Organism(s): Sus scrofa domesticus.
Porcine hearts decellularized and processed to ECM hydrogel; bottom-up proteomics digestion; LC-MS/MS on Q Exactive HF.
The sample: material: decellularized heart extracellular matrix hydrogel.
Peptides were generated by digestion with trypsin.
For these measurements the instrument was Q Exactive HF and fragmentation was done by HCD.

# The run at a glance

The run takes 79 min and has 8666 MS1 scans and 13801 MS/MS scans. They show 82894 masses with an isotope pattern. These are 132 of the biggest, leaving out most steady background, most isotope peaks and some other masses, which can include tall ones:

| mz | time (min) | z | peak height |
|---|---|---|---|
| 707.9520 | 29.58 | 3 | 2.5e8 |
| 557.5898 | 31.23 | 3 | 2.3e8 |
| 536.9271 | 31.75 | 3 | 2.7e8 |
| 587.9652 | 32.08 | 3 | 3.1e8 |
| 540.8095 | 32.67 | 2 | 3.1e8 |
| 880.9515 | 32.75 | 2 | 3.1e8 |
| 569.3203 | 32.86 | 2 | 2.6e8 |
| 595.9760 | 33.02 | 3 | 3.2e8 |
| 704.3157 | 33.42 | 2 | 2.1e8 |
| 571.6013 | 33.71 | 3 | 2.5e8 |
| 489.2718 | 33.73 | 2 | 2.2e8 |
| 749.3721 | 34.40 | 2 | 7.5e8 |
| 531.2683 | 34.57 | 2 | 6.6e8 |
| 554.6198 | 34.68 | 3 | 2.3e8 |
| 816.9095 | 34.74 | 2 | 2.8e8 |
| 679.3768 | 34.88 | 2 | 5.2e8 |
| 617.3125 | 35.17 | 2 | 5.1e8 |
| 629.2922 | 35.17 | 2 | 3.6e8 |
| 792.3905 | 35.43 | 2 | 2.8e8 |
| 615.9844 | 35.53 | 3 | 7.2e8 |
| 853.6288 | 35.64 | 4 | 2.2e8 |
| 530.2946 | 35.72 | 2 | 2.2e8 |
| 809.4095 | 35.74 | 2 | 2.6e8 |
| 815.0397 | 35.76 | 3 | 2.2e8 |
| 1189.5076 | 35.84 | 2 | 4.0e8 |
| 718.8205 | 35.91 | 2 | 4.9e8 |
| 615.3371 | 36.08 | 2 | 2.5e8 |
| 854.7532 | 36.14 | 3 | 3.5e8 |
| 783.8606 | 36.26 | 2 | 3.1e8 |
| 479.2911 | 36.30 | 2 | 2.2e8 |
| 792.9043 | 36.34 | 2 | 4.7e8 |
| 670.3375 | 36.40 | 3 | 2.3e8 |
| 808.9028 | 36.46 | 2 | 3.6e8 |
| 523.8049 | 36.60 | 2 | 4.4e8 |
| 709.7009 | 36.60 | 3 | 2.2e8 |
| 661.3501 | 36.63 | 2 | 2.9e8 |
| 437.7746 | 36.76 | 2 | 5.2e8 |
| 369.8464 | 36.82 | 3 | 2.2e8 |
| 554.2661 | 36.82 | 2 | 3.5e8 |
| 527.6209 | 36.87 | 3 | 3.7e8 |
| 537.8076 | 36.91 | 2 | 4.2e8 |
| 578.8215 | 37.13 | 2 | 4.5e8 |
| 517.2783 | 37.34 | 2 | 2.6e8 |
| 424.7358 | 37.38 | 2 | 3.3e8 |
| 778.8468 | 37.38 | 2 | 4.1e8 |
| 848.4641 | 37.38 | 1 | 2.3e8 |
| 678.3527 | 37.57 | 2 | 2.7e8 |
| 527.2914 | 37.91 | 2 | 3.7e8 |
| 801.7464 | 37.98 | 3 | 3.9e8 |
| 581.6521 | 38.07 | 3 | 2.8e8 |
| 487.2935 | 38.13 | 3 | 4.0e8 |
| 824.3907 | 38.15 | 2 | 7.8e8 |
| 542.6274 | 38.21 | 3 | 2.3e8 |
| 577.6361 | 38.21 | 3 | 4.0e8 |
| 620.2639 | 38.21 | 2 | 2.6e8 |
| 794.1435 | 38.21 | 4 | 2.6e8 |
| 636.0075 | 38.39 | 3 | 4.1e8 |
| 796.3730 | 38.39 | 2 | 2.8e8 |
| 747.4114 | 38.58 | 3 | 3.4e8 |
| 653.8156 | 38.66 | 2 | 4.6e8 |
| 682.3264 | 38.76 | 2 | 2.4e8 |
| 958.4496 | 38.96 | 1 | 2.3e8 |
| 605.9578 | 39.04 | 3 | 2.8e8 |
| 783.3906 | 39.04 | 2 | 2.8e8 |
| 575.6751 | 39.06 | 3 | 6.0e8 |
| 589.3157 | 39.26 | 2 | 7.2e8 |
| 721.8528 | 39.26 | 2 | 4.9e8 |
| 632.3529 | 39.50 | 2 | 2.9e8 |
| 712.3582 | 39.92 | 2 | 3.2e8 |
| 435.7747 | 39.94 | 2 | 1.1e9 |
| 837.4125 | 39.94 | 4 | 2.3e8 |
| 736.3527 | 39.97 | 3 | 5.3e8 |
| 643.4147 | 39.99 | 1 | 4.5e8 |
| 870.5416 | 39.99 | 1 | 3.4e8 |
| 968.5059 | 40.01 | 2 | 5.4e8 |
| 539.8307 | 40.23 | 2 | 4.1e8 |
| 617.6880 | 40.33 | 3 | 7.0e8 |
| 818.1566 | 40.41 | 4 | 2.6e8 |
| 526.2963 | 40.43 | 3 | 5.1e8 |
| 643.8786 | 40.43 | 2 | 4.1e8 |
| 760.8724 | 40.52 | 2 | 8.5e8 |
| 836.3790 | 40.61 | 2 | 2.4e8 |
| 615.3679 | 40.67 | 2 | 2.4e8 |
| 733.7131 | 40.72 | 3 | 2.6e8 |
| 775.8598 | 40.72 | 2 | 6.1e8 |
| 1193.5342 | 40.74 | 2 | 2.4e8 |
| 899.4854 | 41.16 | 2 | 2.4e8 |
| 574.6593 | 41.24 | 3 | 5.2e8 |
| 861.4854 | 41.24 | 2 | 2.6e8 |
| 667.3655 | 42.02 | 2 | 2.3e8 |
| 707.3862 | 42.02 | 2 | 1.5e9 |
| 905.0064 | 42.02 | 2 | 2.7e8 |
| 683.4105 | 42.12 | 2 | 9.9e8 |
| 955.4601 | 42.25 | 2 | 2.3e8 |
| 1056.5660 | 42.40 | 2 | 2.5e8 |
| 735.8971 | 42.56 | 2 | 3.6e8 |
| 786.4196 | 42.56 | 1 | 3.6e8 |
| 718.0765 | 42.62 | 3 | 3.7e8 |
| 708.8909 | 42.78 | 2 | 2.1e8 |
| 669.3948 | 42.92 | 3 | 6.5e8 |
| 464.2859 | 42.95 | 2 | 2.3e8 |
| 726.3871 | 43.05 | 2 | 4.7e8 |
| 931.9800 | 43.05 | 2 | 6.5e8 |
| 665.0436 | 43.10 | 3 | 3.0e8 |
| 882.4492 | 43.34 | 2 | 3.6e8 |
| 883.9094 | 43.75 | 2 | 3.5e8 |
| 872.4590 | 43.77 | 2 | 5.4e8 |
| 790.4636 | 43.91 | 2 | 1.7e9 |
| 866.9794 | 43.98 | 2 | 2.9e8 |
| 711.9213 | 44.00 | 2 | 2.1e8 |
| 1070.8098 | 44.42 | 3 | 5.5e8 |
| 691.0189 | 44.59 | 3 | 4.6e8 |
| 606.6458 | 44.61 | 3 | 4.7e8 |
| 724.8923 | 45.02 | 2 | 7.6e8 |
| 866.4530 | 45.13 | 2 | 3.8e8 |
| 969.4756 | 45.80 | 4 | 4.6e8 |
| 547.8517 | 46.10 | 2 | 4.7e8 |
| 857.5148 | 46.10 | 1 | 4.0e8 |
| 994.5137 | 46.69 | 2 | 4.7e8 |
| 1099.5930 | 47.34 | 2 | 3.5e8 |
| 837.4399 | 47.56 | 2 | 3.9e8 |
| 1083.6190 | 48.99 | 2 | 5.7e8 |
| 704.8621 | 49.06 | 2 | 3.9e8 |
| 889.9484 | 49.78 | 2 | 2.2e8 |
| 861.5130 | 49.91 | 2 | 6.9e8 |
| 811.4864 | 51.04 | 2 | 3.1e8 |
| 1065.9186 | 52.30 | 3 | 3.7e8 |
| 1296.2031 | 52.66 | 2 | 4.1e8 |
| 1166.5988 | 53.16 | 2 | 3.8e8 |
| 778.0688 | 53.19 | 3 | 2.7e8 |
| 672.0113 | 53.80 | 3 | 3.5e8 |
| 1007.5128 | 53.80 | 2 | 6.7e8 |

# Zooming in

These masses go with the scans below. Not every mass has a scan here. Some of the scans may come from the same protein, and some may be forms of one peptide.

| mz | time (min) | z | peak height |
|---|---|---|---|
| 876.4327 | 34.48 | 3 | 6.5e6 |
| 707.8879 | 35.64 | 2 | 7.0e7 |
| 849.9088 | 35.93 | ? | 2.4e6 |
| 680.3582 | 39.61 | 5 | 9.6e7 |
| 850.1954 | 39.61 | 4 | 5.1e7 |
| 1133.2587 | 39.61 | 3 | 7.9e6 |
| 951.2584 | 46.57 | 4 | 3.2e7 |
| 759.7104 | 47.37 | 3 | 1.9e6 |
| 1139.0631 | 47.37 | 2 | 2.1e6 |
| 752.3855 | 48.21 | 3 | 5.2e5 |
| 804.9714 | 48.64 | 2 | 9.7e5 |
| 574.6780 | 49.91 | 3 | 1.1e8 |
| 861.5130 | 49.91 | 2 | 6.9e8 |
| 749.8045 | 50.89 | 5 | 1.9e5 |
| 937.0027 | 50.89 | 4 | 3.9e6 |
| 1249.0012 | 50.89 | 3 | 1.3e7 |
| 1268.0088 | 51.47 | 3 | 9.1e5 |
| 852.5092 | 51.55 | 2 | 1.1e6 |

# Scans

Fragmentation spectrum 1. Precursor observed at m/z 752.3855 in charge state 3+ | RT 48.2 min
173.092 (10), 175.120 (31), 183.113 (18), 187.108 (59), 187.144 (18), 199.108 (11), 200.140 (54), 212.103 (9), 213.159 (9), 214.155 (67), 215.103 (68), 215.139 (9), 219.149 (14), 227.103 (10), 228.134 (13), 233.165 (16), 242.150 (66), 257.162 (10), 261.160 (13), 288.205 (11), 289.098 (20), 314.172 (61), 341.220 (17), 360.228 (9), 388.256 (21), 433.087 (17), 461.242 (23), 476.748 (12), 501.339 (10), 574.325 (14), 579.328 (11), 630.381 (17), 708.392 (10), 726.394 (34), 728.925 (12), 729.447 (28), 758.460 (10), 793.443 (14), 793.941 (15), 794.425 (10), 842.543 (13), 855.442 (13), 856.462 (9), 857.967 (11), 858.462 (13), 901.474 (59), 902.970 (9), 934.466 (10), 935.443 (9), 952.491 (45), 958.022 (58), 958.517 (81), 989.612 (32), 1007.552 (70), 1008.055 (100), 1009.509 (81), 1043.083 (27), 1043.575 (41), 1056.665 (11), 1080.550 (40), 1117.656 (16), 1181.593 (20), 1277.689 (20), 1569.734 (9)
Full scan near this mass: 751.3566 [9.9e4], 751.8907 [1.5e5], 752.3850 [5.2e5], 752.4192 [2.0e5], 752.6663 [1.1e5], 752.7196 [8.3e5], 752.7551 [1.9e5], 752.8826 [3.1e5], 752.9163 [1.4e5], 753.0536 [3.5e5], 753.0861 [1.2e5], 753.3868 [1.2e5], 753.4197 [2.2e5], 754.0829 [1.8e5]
Fragment matches:
- 175.120: y1
- 187.108: a2
- 215.103: b2
- 288.205: y2
- 314.172: b3
- 360.228: VFL internal
- 461.242: b4
- 476.748: y7++
- 574.325: b5
- 579.328: y4
- 726.394: y5
- 855.442: y6
- 952.491: y7
- 1009.509: y8
- 1080.550: y9
- 1181.593: y10
Proposed peptide: DVVFLIDGSQTAGPEFQYIR (99%)
From: Collagen alpha-3(VI) chain (COL6A3, A0A8D0XST9)

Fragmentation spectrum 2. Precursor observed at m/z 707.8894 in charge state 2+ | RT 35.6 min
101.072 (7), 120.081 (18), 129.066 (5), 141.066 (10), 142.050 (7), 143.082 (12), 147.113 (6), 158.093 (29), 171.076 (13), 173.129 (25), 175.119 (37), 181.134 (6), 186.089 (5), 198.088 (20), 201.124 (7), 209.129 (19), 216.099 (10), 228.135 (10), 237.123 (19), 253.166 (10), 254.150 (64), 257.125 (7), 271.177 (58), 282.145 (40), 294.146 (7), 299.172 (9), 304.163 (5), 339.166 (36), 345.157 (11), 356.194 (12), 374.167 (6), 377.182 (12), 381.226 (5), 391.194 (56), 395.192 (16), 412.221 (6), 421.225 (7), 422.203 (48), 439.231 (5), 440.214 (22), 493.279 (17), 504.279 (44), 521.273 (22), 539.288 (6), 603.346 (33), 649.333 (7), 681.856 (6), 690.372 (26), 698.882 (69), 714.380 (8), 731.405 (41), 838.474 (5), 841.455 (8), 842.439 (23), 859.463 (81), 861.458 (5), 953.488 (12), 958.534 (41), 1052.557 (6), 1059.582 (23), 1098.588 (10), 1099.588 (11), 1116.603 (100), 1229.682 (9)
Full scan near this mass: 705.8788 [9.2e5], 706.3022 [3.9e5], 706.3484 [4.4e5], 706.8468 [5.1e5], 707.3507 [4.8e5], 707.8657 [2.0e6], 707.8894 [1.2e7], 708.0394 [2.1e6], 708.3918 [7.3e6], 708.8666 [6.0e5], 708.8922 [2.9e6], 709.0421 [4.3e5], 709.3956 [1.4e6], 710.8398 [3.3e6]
Fragment matches:
- 101.072: Imm-Q
- 158.093: a1
- 173.129: TV-CO internal
- 175.119: y1
- 186.089: b1
- 201.124: TV internal
- 228.135: VQ internal
- 257.125: QQ internal
- 271.177: a2
- 282.145: b2-NH3
- 299.172: b2
- 304.163: y2
- 339.166: b3-NH3
- 356.194: b3
- 374.167: y3-NH3
- 391.194: y3
- 439.231: b4-H2O
- 440.214: b4-NH3
- 504.279: y4
- 539.288: b5-NH3
- 603.346: y5
- 698.882: precursor-H2O++
- 714.380: y6-NH3
- 731.405: y6
- 841.455: y7-H2O
- 842.439: y7-NH3
- 859.463: y7
- 958.534: y8
- 1059.582: y9
- 1098.588: y10-H2O
- 1099.588: y10-H2O iso1
- 1116.603: y10
- 1229.682: y11
Proposed peptide: [+57.0215]-QLGTVQQVISER (60%)
From: Collagen alpha-3(VI) chain (COL6A3, A0A8D0XST9), if the peptide is right

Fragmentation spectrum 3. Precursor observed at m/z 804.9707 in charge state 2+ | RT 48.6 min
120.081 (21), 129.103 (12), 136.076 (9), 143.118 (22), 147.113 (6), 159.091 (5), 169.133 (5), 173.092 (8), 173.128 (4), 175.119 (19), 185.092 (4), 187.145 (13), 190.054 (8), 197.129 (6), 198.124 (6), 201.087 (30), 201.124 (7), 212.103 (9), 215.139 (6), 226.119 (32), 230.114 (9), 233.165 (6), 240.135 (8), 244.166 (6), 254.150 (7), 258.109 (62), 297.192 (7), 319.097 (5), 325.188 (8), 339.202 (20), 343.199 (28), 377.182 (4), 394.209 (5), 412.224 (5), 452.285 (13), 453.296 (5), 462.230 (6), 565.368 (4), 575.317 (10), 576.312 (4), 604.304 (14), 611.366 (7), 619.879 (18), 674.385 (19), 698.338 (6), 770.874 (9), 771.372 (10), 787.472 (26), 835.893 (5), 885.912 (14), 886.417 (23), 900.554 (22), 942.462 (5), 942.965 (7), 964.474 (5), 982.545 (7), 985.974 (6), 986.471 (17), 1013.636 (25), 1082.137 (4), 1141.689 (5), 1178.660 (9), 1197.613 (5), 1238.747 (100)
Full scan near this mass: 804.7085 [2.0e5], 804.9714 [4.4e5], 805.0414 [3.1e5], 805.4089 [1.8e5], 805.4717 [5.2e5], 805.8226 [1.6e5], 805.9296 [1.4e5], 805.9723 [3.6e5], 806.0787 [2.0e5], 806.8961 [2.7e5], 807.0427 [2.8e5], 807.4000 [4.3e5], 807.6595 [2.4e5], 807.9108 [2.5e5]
Fragment matches:
- 173.092: a2
- 175.119: y1
- 187.145: LT-CO internal
- 197.129: LT-H2O internal
- 198.124: PQ-CO internal
- 201.087: b2
- 215.139: LT internal
- 226.119: PQ internal
- 230.114: a3
- 258.109: b3
- 339.202: IPQ internal
- 452.285: IPQL internal
- 462.230: y4
- 565.368: PQLLI internal
- 575.317: y5
- 611.366: y11-NH3++
- 619.879: y11++
- 674.385: y6
- 787.472: y7
- 900.554: y8
- 1013.636: y9
- 1141.689: y10
- 1238.747: y11
Proposed peptide: AEGIPQLLIVLTADR (99%)
From: Collagen alpha-3(VI) chain (COL6A3, A0A8D0XST9)

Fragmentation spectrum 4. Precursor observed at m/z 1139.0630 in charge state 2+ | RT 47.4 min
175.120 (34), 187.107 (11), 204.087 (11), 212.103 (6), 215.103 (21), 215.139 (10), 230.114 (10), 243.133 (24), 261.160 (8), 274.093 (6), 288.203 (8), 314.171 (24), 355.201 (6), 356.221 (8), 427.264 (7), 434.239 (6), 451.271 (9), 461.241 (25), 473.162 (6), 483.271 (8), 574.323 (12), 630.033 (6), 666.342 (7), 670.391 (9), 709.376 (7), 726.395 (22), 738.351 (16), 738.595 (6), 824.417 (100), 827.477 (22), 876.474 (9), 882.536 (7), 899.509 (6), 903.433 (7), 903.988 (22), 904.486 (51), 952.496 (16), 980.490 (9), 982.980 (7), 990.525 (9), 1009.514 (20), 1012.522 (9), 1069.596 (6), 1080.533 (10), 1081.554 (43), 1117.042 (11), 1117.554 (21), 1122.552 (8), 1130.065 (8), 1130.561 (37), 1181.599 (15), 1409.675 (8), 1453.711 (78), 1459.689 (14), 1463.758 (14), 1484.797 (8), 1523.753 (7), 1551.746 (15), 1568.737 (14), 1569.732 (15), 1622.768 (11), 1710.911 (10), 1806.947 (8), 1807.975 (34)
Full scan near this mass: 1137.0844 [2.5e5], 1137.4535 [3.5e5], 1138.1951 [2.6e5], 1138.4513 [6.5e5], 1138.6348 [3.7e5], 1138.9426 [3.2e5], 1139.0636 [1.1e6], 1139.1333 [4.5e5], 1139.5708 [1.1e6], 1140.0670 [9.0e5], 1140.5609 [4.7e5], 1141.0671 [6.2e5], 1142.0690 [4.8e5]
Compared with scan 1, this peptide measures about 21.98 Da heavier. Shared peaks include that scan's b4, b5, y1, y2, y5, y7, y8 and y10.
Fragment matches:
- 175.120: y1
- 187.107: a2
- 212.103: QT-H2O internal
- 215.103: b2
- 230.114: QT internal
- 261.160: FL internal
- 288.203: y2
- 314.171: b3
- 434.239: y3-NH3
- 451.271: y3
- 461.241: b4
- 574.323: b5
- 709.376: y5-NH3
- 726.395: y5
- 824.417: b7
- 952.496: y7
- 1009.514: y8
- 1081.554: y19++
- 1130.065: precursor-H2O++
- 1130.561: precursor-NH3++
- 1181.599: y10
- 1453.711: y13
- 1551.746: b15
Proposed peptide: DVVFLIDGSQTAGPEFQYIR with a sodium ion in place of a proton (+21.982 Da) (unlocalised) (90%)
From: Collagen alpha-3(VI) chain (COL6A3, A0A8D0XST9)

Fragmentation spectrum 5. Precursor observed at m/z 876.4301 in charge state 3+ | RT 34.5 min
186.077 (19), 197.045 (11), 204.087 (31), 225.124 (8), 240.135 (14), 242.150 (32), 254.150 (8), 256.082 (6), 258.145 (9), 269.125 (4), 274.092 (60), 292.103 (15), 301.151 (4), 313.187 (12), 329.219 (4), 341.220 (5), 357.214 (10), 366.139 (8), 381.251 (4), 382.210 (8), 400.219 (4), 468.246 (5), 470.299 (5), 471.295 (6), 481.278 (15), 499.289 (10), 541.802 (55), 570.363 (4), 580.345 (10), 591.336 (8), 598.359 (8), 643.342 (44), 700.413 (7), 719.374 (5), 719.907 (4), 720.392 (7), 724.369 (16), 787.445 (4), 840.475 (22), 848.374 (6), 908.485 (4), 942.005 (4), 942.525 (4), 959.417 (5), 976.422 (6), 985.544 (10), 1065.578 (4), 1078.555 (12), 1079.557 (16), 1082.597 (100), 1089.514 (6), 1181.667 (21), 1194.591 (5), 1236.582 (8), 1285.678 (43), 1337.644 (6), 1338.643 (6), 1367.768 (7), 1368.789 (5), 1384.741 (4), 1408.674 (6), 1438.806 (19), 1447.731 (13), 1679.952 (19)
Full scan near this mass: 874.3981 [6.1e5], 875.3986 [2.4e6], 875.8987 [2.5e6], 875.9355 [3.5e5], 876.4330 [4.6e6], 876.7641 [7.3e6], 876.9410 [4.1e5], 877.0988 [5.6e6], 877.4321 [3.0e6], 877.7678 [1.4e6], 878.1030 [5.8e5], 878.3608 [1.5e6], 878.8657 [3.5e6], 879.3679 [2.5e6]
Fragment matches:
- 186.077: HexNAc-H2O oxonium
- 204.087: HexNAc oxonium
- 225.124: b2-NH3
- 240.135: ASV-H2O internal
- 242.150: b2
- 254.150: PGV internal
- 258.145: ASV internal
- 274.092: NeuAc-H2O oxonium
- 292.103: NeuAc oxonium
- 301.151: GVSG internal
- 313.187: b3
- 357.214: ASVV internal
- 366.139: HexHexNAc oxonium
- 382.210: b4-H2O
- 400.219: b4
- 471.295: a5
- 481.278: b5-H2O
- 499.289: b5
- 541.802: y11++
- 570.363: a6
- 580.345: b6-H2O
- 591.336: y12++
- 598.359: b6
- 700.413: y7
- 719.907: y15++
- 787.445: y8
- 840.475: Y0++
- 985.544: y10
- 1065.578: y11-NH3
- 1082.597: y11
- 1181.667: y12
- 1367.768: y14
- 1438.806: y15
- 1679.952: Y0
Proposed peptide: LQASVVPPTSPGVSGKR and O-linked sugar of composition HexNAc1Hex1NeuAc2 (+947.323 Da), position not fixed by the fragments (90%)
From: Collagen alpha-3(VI) chain (COL6A3, A0A8D0XST9)

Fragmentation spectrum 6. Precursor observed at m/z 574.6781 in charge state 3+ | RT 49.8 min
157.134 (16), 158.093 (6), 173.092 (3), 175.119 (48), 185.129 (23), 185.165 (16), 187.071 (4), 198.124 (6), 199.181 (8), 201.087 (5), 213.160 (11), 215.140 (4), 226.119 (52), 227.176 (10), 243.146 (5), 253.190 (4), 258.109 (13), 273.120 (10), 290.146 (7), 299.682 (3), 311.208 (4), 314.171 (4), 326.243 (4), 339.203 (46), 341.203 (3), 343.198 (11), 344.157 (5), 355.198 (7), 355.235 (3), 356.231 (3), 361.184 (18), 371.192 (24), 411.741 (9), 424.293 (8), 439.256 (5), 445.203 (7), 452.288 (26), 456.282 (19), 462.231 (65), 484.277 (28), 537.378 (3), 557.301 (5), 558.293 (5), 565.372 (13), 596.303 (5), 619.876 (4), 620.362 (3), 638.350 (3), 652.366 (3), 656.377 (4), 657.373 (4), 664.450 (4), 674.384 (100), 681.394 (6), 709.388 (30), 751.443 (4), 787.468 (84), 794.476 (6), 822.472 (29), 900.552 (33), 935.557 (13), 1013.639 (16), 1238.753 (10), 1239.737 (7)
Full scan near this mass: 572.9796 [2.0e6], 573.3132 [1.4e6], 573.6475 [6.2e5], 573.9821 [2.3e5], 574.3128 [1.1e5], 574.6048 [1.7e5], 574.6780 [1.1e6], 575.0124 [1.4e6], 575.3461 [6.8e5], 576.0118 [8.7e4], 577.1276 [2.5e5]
Relative to scan 3, this peptide measures about 113.09 Da heavier. The peaks in common include that scan's y1, y4, y6, y7, y8, y9, y11 and y11++. Moved by the same mass: that scan's b2 to 314.171 (b3 here), b3 to 371.192 (b4 here).
Fragment matches:
- 157.134: a2
- 158.093: y1-NH3
- 173.092: TA internal
- 175.119: y1
- 185.129: b2
- 185.165: IV-CO internal
- 187.071: EG internal
- 198.124: PQ-CO internal
- 199.181: LL-CO internal
- 201.087: AE internal
- 213.160: IV internal
- 215.140: LT internal
- 226.119: PQ internal
- 227.176: LL internal
- 258.109: AEG internal
- 273.120: y2-NH3
- 290.146: y2
- 314.171: b3
- 326.243: LIV internal
- 339.203: IPQ internal
- 343.198: a4
- 344.157: y3-NH3
- 355.235: QLL internal
- 361.184: y3
- 371.192: b4
- 445.203: y4-NH3
- 452.288: IPQL internal
- 456.282: a5
- 462.231: y4
- 484.277: b5
- 557.301: y5-H2O
- 558.293: y5-NH3
- 565.372: PQLLI internal
- 619.876: y11++
- 656.377: y6-H2O
- 674.384: y6
- 681.394: a7
- 709.388: b7
- 787.468: y7
- 794.476: a8
- 822.472: b8
- 900.552: y8
- 935.557: b9
- 1013.639: y9
- 1238.753: y11
Proposed peptide: IAEGIPQLLIVLTADR (99%)
From: Collagen alpha-3(VI) chain (COL6A3, A0A8D0XST9)

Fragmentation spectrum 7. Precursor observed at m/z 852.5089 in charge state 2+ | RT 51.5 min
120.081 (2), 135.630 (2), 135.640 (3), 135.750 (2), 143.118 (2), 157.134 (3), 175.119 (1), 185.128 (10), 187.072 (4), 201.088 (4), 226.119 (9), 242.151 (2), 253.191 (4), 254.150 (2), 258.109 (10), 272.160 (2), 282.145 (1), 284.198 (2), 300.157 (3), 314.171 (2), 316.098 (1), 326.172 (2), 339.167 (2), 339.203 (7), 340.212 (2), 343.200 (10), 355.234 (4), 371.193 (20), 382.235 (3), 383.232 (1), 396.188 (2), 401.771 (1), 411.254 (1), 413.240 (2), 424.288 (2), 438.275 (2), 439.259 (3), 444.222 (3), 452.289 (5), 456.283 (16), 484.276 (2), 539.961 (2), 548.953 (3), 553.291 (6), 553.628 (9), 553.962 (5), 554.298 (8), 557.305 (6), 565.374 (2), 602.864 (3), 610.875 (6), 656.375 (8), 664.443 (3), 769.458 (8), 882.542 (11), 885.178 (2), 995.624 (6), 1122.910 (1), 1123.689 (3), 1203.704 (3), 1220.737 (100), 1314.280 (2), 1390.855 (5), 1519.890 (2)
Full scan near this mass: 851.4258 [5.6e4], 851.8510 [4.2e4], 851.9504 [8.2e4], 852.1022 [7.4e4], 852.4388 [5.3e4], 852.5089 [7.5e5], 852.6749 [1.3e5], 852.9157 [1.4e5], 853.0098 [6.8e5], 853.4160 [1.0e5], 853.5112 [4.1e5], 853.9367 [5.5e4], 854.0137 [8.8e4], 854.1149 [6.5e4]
Relative to scan 6, the neutral mass is about 18.01 Da lighter. The peaks in common include scan 6's b2, b3, b4, b5 and y1. Moved by the same mass: scan 6's y4 to 444.222, y6 to 656.375, y7 to 769.458, y8 to 882.542, y9 to 995.624.
Fragment matches:
- 157.134: a2
- 175.119: y1
- 185.128: b2
- 187.072: EG internal
- 201.088: AE internal
- 226.119: PQ internal
- 242.151: QL internal
- 258.109: AEG internal
- 282.145: EGI-H2O internal
- 300.157: EGI internal
- 314.171: b3
- 339.203: IPQ internal
- 343.200: a4
- 355.234: QLL internal
- 371.193: b4
- 444.222: y4
- 452.289: IPQL internal
- 456.283: a5
- 484.276: b5
- 557.305: y5
- 565.374: PQLLI internal
- 610.875: y11++
- 656.375: y6
- 664.443: PQLLIV internal
- 769.458: y7
- 882.542: y8
- 995.624: y9
- 1123.689: y10
- 1203.704: y11-NH3
- 1220.737: y11
- 1390.855: y13
- 1519.890: y14
Proposed peptide: IAEGIPQLLIVLTAD[-18.0106]R (65%); IAEGIPQLLIVLT[-18.0106]ADR (20%)
Positional isomers that this scan does not fully resolve.
From: Collagen alpha-3(VI) chain (COL6A3, A0A8D0XST9)

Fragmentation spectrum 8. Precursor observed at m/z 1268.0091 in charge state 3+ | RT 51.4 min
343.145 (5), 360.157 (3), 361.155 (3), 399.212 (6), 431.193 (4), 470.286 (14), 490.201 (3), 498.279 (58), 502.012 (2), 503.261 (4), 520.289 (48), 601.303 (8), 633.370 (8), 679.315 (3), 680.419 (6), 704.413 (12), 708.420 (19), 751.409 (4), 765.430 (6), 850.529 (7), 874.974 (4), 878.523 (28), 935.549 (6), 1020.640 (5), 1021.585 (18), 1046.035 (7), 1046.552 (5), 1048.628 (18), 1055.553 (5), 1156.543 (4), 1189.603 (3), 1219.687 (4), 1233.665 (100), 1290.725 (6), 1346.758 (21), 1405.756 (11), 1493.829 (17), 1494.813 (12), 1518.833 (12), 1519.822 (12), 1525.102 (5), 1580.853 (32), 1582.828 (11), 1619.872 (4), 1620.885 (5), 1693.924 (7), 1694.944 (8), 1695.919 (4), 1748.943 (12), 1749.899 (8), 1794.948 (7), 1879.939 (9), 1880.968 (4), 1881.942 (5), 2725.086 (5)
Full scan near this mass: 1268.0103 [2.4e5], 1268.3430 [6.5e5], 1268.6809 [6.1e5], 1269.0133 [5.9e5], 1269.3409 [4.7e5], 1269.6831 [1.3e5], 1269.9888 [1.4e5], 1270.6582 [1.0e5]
Fragment matches:
- 343.145: MQT-H2O internal
- 360.157: PDF internal
- 361.155: MQT internal
- 399.212: b4
- 431.193: PDFA internal
- 470.286: a5
- 490.201: TEMQ internal
- 498.279: b5
- 503.261: y4-NH3
- 520.289: y4
- 601.303: PDFAVA internal
- 633.370: y5
- 680.419: a7
- 704.413: y6
- 708.420: b7
- 751.409: b16-NH3++
- 765.430: b8
- 850.529: a9
- 874.974: b18++
- 878.523: b9
- 935.549: b10
- 1020.640: a11
- 1021.585: y9
- 1046.035: b21-H2O++
- 1048.628: b11
- 1219.687: b13
- 1233.665: y11
- 1290.725: b14
- 1346.758: y12
- 1405.756: b15
- 1493.829: y13
- 1518.833: b16
- 1580.853: y14
- 1619.872: b17
- 1620.885: b17 iso1
- 1693.924: y15
- 1748.943: b18
- 1794.948: y16
- 1879.939: b19
Proposed peptide: [+57.0215]-RGGAVPIGIGIGNADITEMQTISFIPDFAVAIPTFR (60%)
From: Collagen alpha-3(VI) chain (COL6A3, A0A8D0XST9), if the peptide is right

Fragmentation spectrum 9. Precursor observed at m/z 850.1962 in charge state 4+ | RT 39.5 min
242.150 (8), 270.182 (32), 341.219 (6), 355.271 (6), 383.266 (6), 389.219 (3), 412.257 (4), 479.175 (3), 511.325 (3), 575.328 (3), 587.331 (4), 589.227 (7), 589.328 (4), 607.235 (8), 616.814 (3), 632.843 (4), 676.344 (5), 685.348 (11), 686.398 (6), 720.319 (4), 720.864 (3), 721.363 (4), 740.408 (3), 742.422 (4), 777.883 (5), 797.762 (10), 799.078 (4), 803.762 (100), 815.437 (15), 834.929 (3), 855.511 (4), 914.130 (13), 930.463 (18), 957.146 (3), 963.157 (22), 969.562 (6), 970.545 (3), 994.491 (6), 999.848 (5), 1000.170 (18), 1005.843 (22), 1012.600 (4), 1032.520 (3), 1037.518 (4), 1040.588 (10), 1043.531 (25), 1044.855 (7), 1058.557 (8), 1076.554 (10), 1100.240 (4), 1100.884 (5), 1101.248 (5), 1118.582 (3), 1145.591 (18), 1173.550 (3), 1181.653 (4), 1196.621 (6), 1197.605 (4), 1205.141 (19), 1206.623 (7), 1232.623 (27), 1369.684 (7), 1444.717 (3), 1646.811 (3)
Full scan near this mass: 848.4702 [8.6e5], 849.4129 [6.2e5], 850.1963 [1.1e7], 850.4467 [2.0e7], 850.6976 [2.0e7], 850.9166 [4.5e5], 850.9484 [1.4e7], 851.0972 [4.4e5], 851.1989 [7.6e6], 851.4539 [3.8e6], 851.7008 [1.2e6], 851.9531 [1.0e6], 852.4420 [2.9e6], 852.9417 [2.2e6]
Fragment matches:
- 242.150: IQ internal
- 270.182: b3
- 341.219: VIQ internal
- 355.271: a4
- 383.266: b4
- 389.219: IQF internal
- 412.257: AVIQ internal
- 479.175: FSED internal
- 511.325: b5
- 587.331: y5
- 616.814: y11++
- 676.344: y12-H2O++
- 685.348: y12++
- 686.398: y6
- 720.864: y13++
- 721.363: y13++ iso1
- 742.422: PRVEFL internal
- 777.883: y14++
- 803.762: y21+++
- 815.437: y7
- 914.130: y24+++
- 930.463: y8
- 963.157: y25+++
- 1005.843: y26+++
- 1043.531: y27+++
- 1058.557: y9
- 1076.554: y28+++
- 1100.240: y29+++
- 1118.582: b20-NH3++
- 1145.591: y10
- 1196.621: y21-NH3++
- 1205.141: y21++
- 1232.623: y11
- 1369.684: y12
Proposed peptide: VAVIQFSEDPRVEFLLNAHSSKDEVQNAVR (99%)
From: Collagen alpha-3(VI) chain (COL6A3, A0A8D0XST9)

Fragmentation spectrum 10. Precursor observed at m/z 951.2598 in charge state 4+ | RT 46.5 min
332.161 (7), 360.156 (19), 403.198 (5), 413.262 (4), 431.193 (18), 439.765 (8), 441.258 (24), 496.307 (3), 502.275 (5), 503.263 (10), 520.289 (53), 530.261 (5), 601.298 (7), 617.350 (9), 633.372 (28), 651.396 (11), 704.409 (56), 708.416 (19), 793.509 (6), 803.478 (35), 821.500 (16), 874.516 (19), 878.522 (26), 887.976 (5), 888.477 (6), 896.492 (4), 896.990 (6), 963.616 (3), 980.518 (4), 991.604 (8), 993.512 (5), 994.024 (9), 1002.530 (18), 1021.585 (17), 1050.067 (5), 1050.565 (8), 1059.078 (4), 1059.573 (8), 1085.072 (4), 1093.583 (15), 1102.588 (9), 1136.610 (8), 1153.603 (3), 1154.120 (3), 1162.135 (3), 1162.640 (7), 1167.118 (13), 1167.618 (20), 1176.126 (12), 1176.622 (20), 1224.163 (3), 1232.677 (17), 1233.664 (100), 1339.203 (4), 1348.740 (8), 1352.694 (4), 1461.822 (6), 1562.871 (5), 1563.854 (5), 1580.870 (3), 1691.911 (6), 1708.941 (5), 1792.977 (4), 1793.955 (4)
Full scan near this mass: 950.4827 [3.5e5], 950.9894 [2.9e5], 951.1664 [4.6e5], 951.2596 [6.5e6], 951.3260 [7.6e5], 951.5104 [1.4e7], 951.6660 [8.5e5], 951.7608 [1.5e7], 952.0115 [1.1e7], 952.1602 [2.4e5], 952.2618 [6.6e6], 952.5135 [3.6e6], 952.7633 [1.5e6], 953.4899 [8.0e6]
Fragment matches: -
Proposed peptide: no reliable match

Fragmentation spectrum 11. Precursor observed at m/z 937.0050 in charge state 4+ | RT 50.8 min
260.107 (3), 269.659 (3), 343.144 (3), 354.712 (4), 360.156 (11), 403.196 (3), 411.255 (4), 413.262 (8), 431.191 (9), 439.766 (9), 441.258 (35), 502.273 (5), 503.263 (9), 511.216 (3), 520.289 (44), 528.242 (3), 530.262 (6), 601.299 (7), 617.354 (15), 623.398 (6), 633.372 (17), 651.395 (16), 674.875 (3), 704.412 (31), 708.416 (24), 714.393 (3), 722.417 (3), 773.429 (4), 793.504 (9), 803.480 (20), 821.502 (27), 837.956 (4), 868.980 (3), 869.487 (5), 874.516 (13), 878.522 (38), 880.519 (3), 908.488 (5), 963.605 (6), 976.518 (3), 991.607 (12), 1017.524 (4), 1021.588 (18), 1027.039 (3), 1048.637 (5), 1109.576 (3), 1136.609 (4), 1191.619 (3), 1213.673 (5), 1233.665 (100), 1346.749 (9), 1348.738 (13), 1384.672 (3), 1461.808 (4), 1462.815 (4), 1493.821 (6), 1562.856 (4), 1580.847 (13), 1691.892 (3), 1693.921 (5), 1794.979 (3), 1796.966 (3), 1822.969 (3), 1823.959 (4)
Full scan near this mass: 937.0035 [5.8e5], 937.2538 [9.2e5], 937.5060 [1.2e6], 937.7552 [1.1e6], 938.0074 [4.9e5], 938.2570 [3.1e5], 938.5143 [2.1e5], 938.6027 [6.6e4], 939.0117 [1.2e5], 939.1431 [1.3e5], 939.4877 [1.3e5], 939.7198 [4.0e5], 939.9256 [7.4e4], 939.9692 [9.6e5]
Fragment matches:
- 260.107: MQ internal
- 269.659: b6++
- 354.712: b8++
- 360.156: PDF internal
- 411.255: b9++
- 413.262: a5
- 431.191: PDFA internal
- 439.766: b10++
- 441.258: b5
- 502.273: y4-H2O
- 503.263: y4-NH3
- 520.289: y4
- 530.262: PDFAV internal
- 601.299: PDFAVA internal
- 617.354: b14++
- 623.398: a7
- 633.372: y5
- 651.395: b7
- 674.875: b15++
- 704.412: y6
- 708.416: b8
- 722.417: b16-H2O++
- 773.429: b17-NH3++
- 793.504: a9
- 803.480: y7
- 821.502: b9
- 837.956: b18-NH3++
- 874.516: y8
- 878.522: b10
- 963.605: a11
- 991.607: b11
- 1017.524: b21-H2O++
- 1021.588: y9
- 1048.637: b12
- 1136.609: y10
- 1191.619: b24-NH3++
- 1233.665: y11
- 1346.749: y12
- 1348.738: b15
- 1461.808: b16
- 1462.815: b16 iso1
- 1493.821: y13
- 1562.856: b17
- 1580.847: y14
- 1691.892: b18
- 1693.921: y15
- 1794.979: y16
- 1822.969: b19
- 1823.959: b19 iso1
Proposed peptide: RGGAVPIGIGIGNADITEMQTISFIPDFAVAIPTFR (99%)
From: Collagen alpha-3(VI) chain (COL6A3, A0A8D0XST9)

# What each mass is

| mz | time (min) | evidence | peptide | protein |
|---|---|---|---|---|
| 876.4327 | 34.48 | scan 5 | LQASVVPPTSPGVSGKR with O-linked sugar of composition HexNAc1Hex1NeuAc2 (+947.323 Da); the site is not settled | COL6A3 |
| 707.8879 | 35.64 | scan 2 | [+57.0215]-QLGTVQQVISER (uncertain) | COL6A3, if the peptide is right |
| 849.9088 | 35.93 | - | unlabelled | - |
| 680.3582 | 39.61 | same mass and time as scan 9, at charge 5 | VAVIQFSEDPRVEFLLNAHSSKDEVQNAVR | COL6A3 |
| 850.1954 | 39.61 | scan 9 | VAVIQFSEDPRVEFLLNAHSSKDEVQNAVR | COL6A3 |
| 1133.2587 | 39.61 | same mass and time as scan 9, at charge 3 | VAVIQFSEDPRVEFLLNAHSSKDEVQNAVR | COL6A3 |
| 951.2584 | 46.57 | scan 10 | unlabelled | - |
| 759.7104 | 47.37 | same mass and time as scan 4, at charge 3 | DVVFLIDGSQTAGPEFQYIR, carrying a sodium ion in place of a proton (+21.982 Da) at an undetermined site | COL6A3 |
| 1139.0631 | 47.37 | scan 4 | DVVFLIDGSQTAGPEFQYIR with a sodium ion in place of a proton (+21.982 Da); the site is not settled | COL6A3 |
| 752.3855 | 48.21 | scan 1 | DVVFLIDGSQTAGPEFQYIR | COL6A3 |
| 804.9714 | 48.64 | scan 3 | AEGIPQLLIVLTADR | COL6A3 |
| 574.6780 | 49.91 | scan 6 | IAEGIPQLLIVLTADR | COL6A3 |
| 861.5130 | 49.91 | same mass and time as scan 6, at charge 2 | IAEGIPQLLIVLTADR | COL6A3 |
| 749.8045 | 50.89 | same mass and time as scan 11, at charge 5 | RGGAVPIGIGIGNADITEMQTISFIPDFAVAIPTFR | COL6A3 |
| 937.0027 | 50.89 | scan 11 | RGGAVPIGIGIGNADITEMQTISFIPDFAVAIPTFR | COL6A3 |
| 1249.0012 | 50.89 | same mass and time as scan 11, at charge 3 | RGGAVPIGIGIGNADITEMQTISFIPDFAVAIPTFR | COL6A3 |
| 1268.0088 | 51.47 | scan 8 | [+57.0215]-RGGAVPIGIGIGNADITEMQTISFIPDFAVAIPTFR (uncertain) | COL6A3, if the peptide is right |
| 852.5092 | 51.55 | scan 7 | IAEGIPQLLIVLTAD[-18.0106]R (site uncertain) | COL6A3 |

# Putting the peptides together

- Scans 1, 3, 4, 5, 6, 7, 9 and 11: 6 peptides of Collagen alpha-3(VI) chain (COL6A3, A0A8D0XST9). These scans cover residues 1127-1142, 1156-1191, 1215-1251 and 1270-1299 of its 3191 residues. Scans 2 and 8 may belong here too.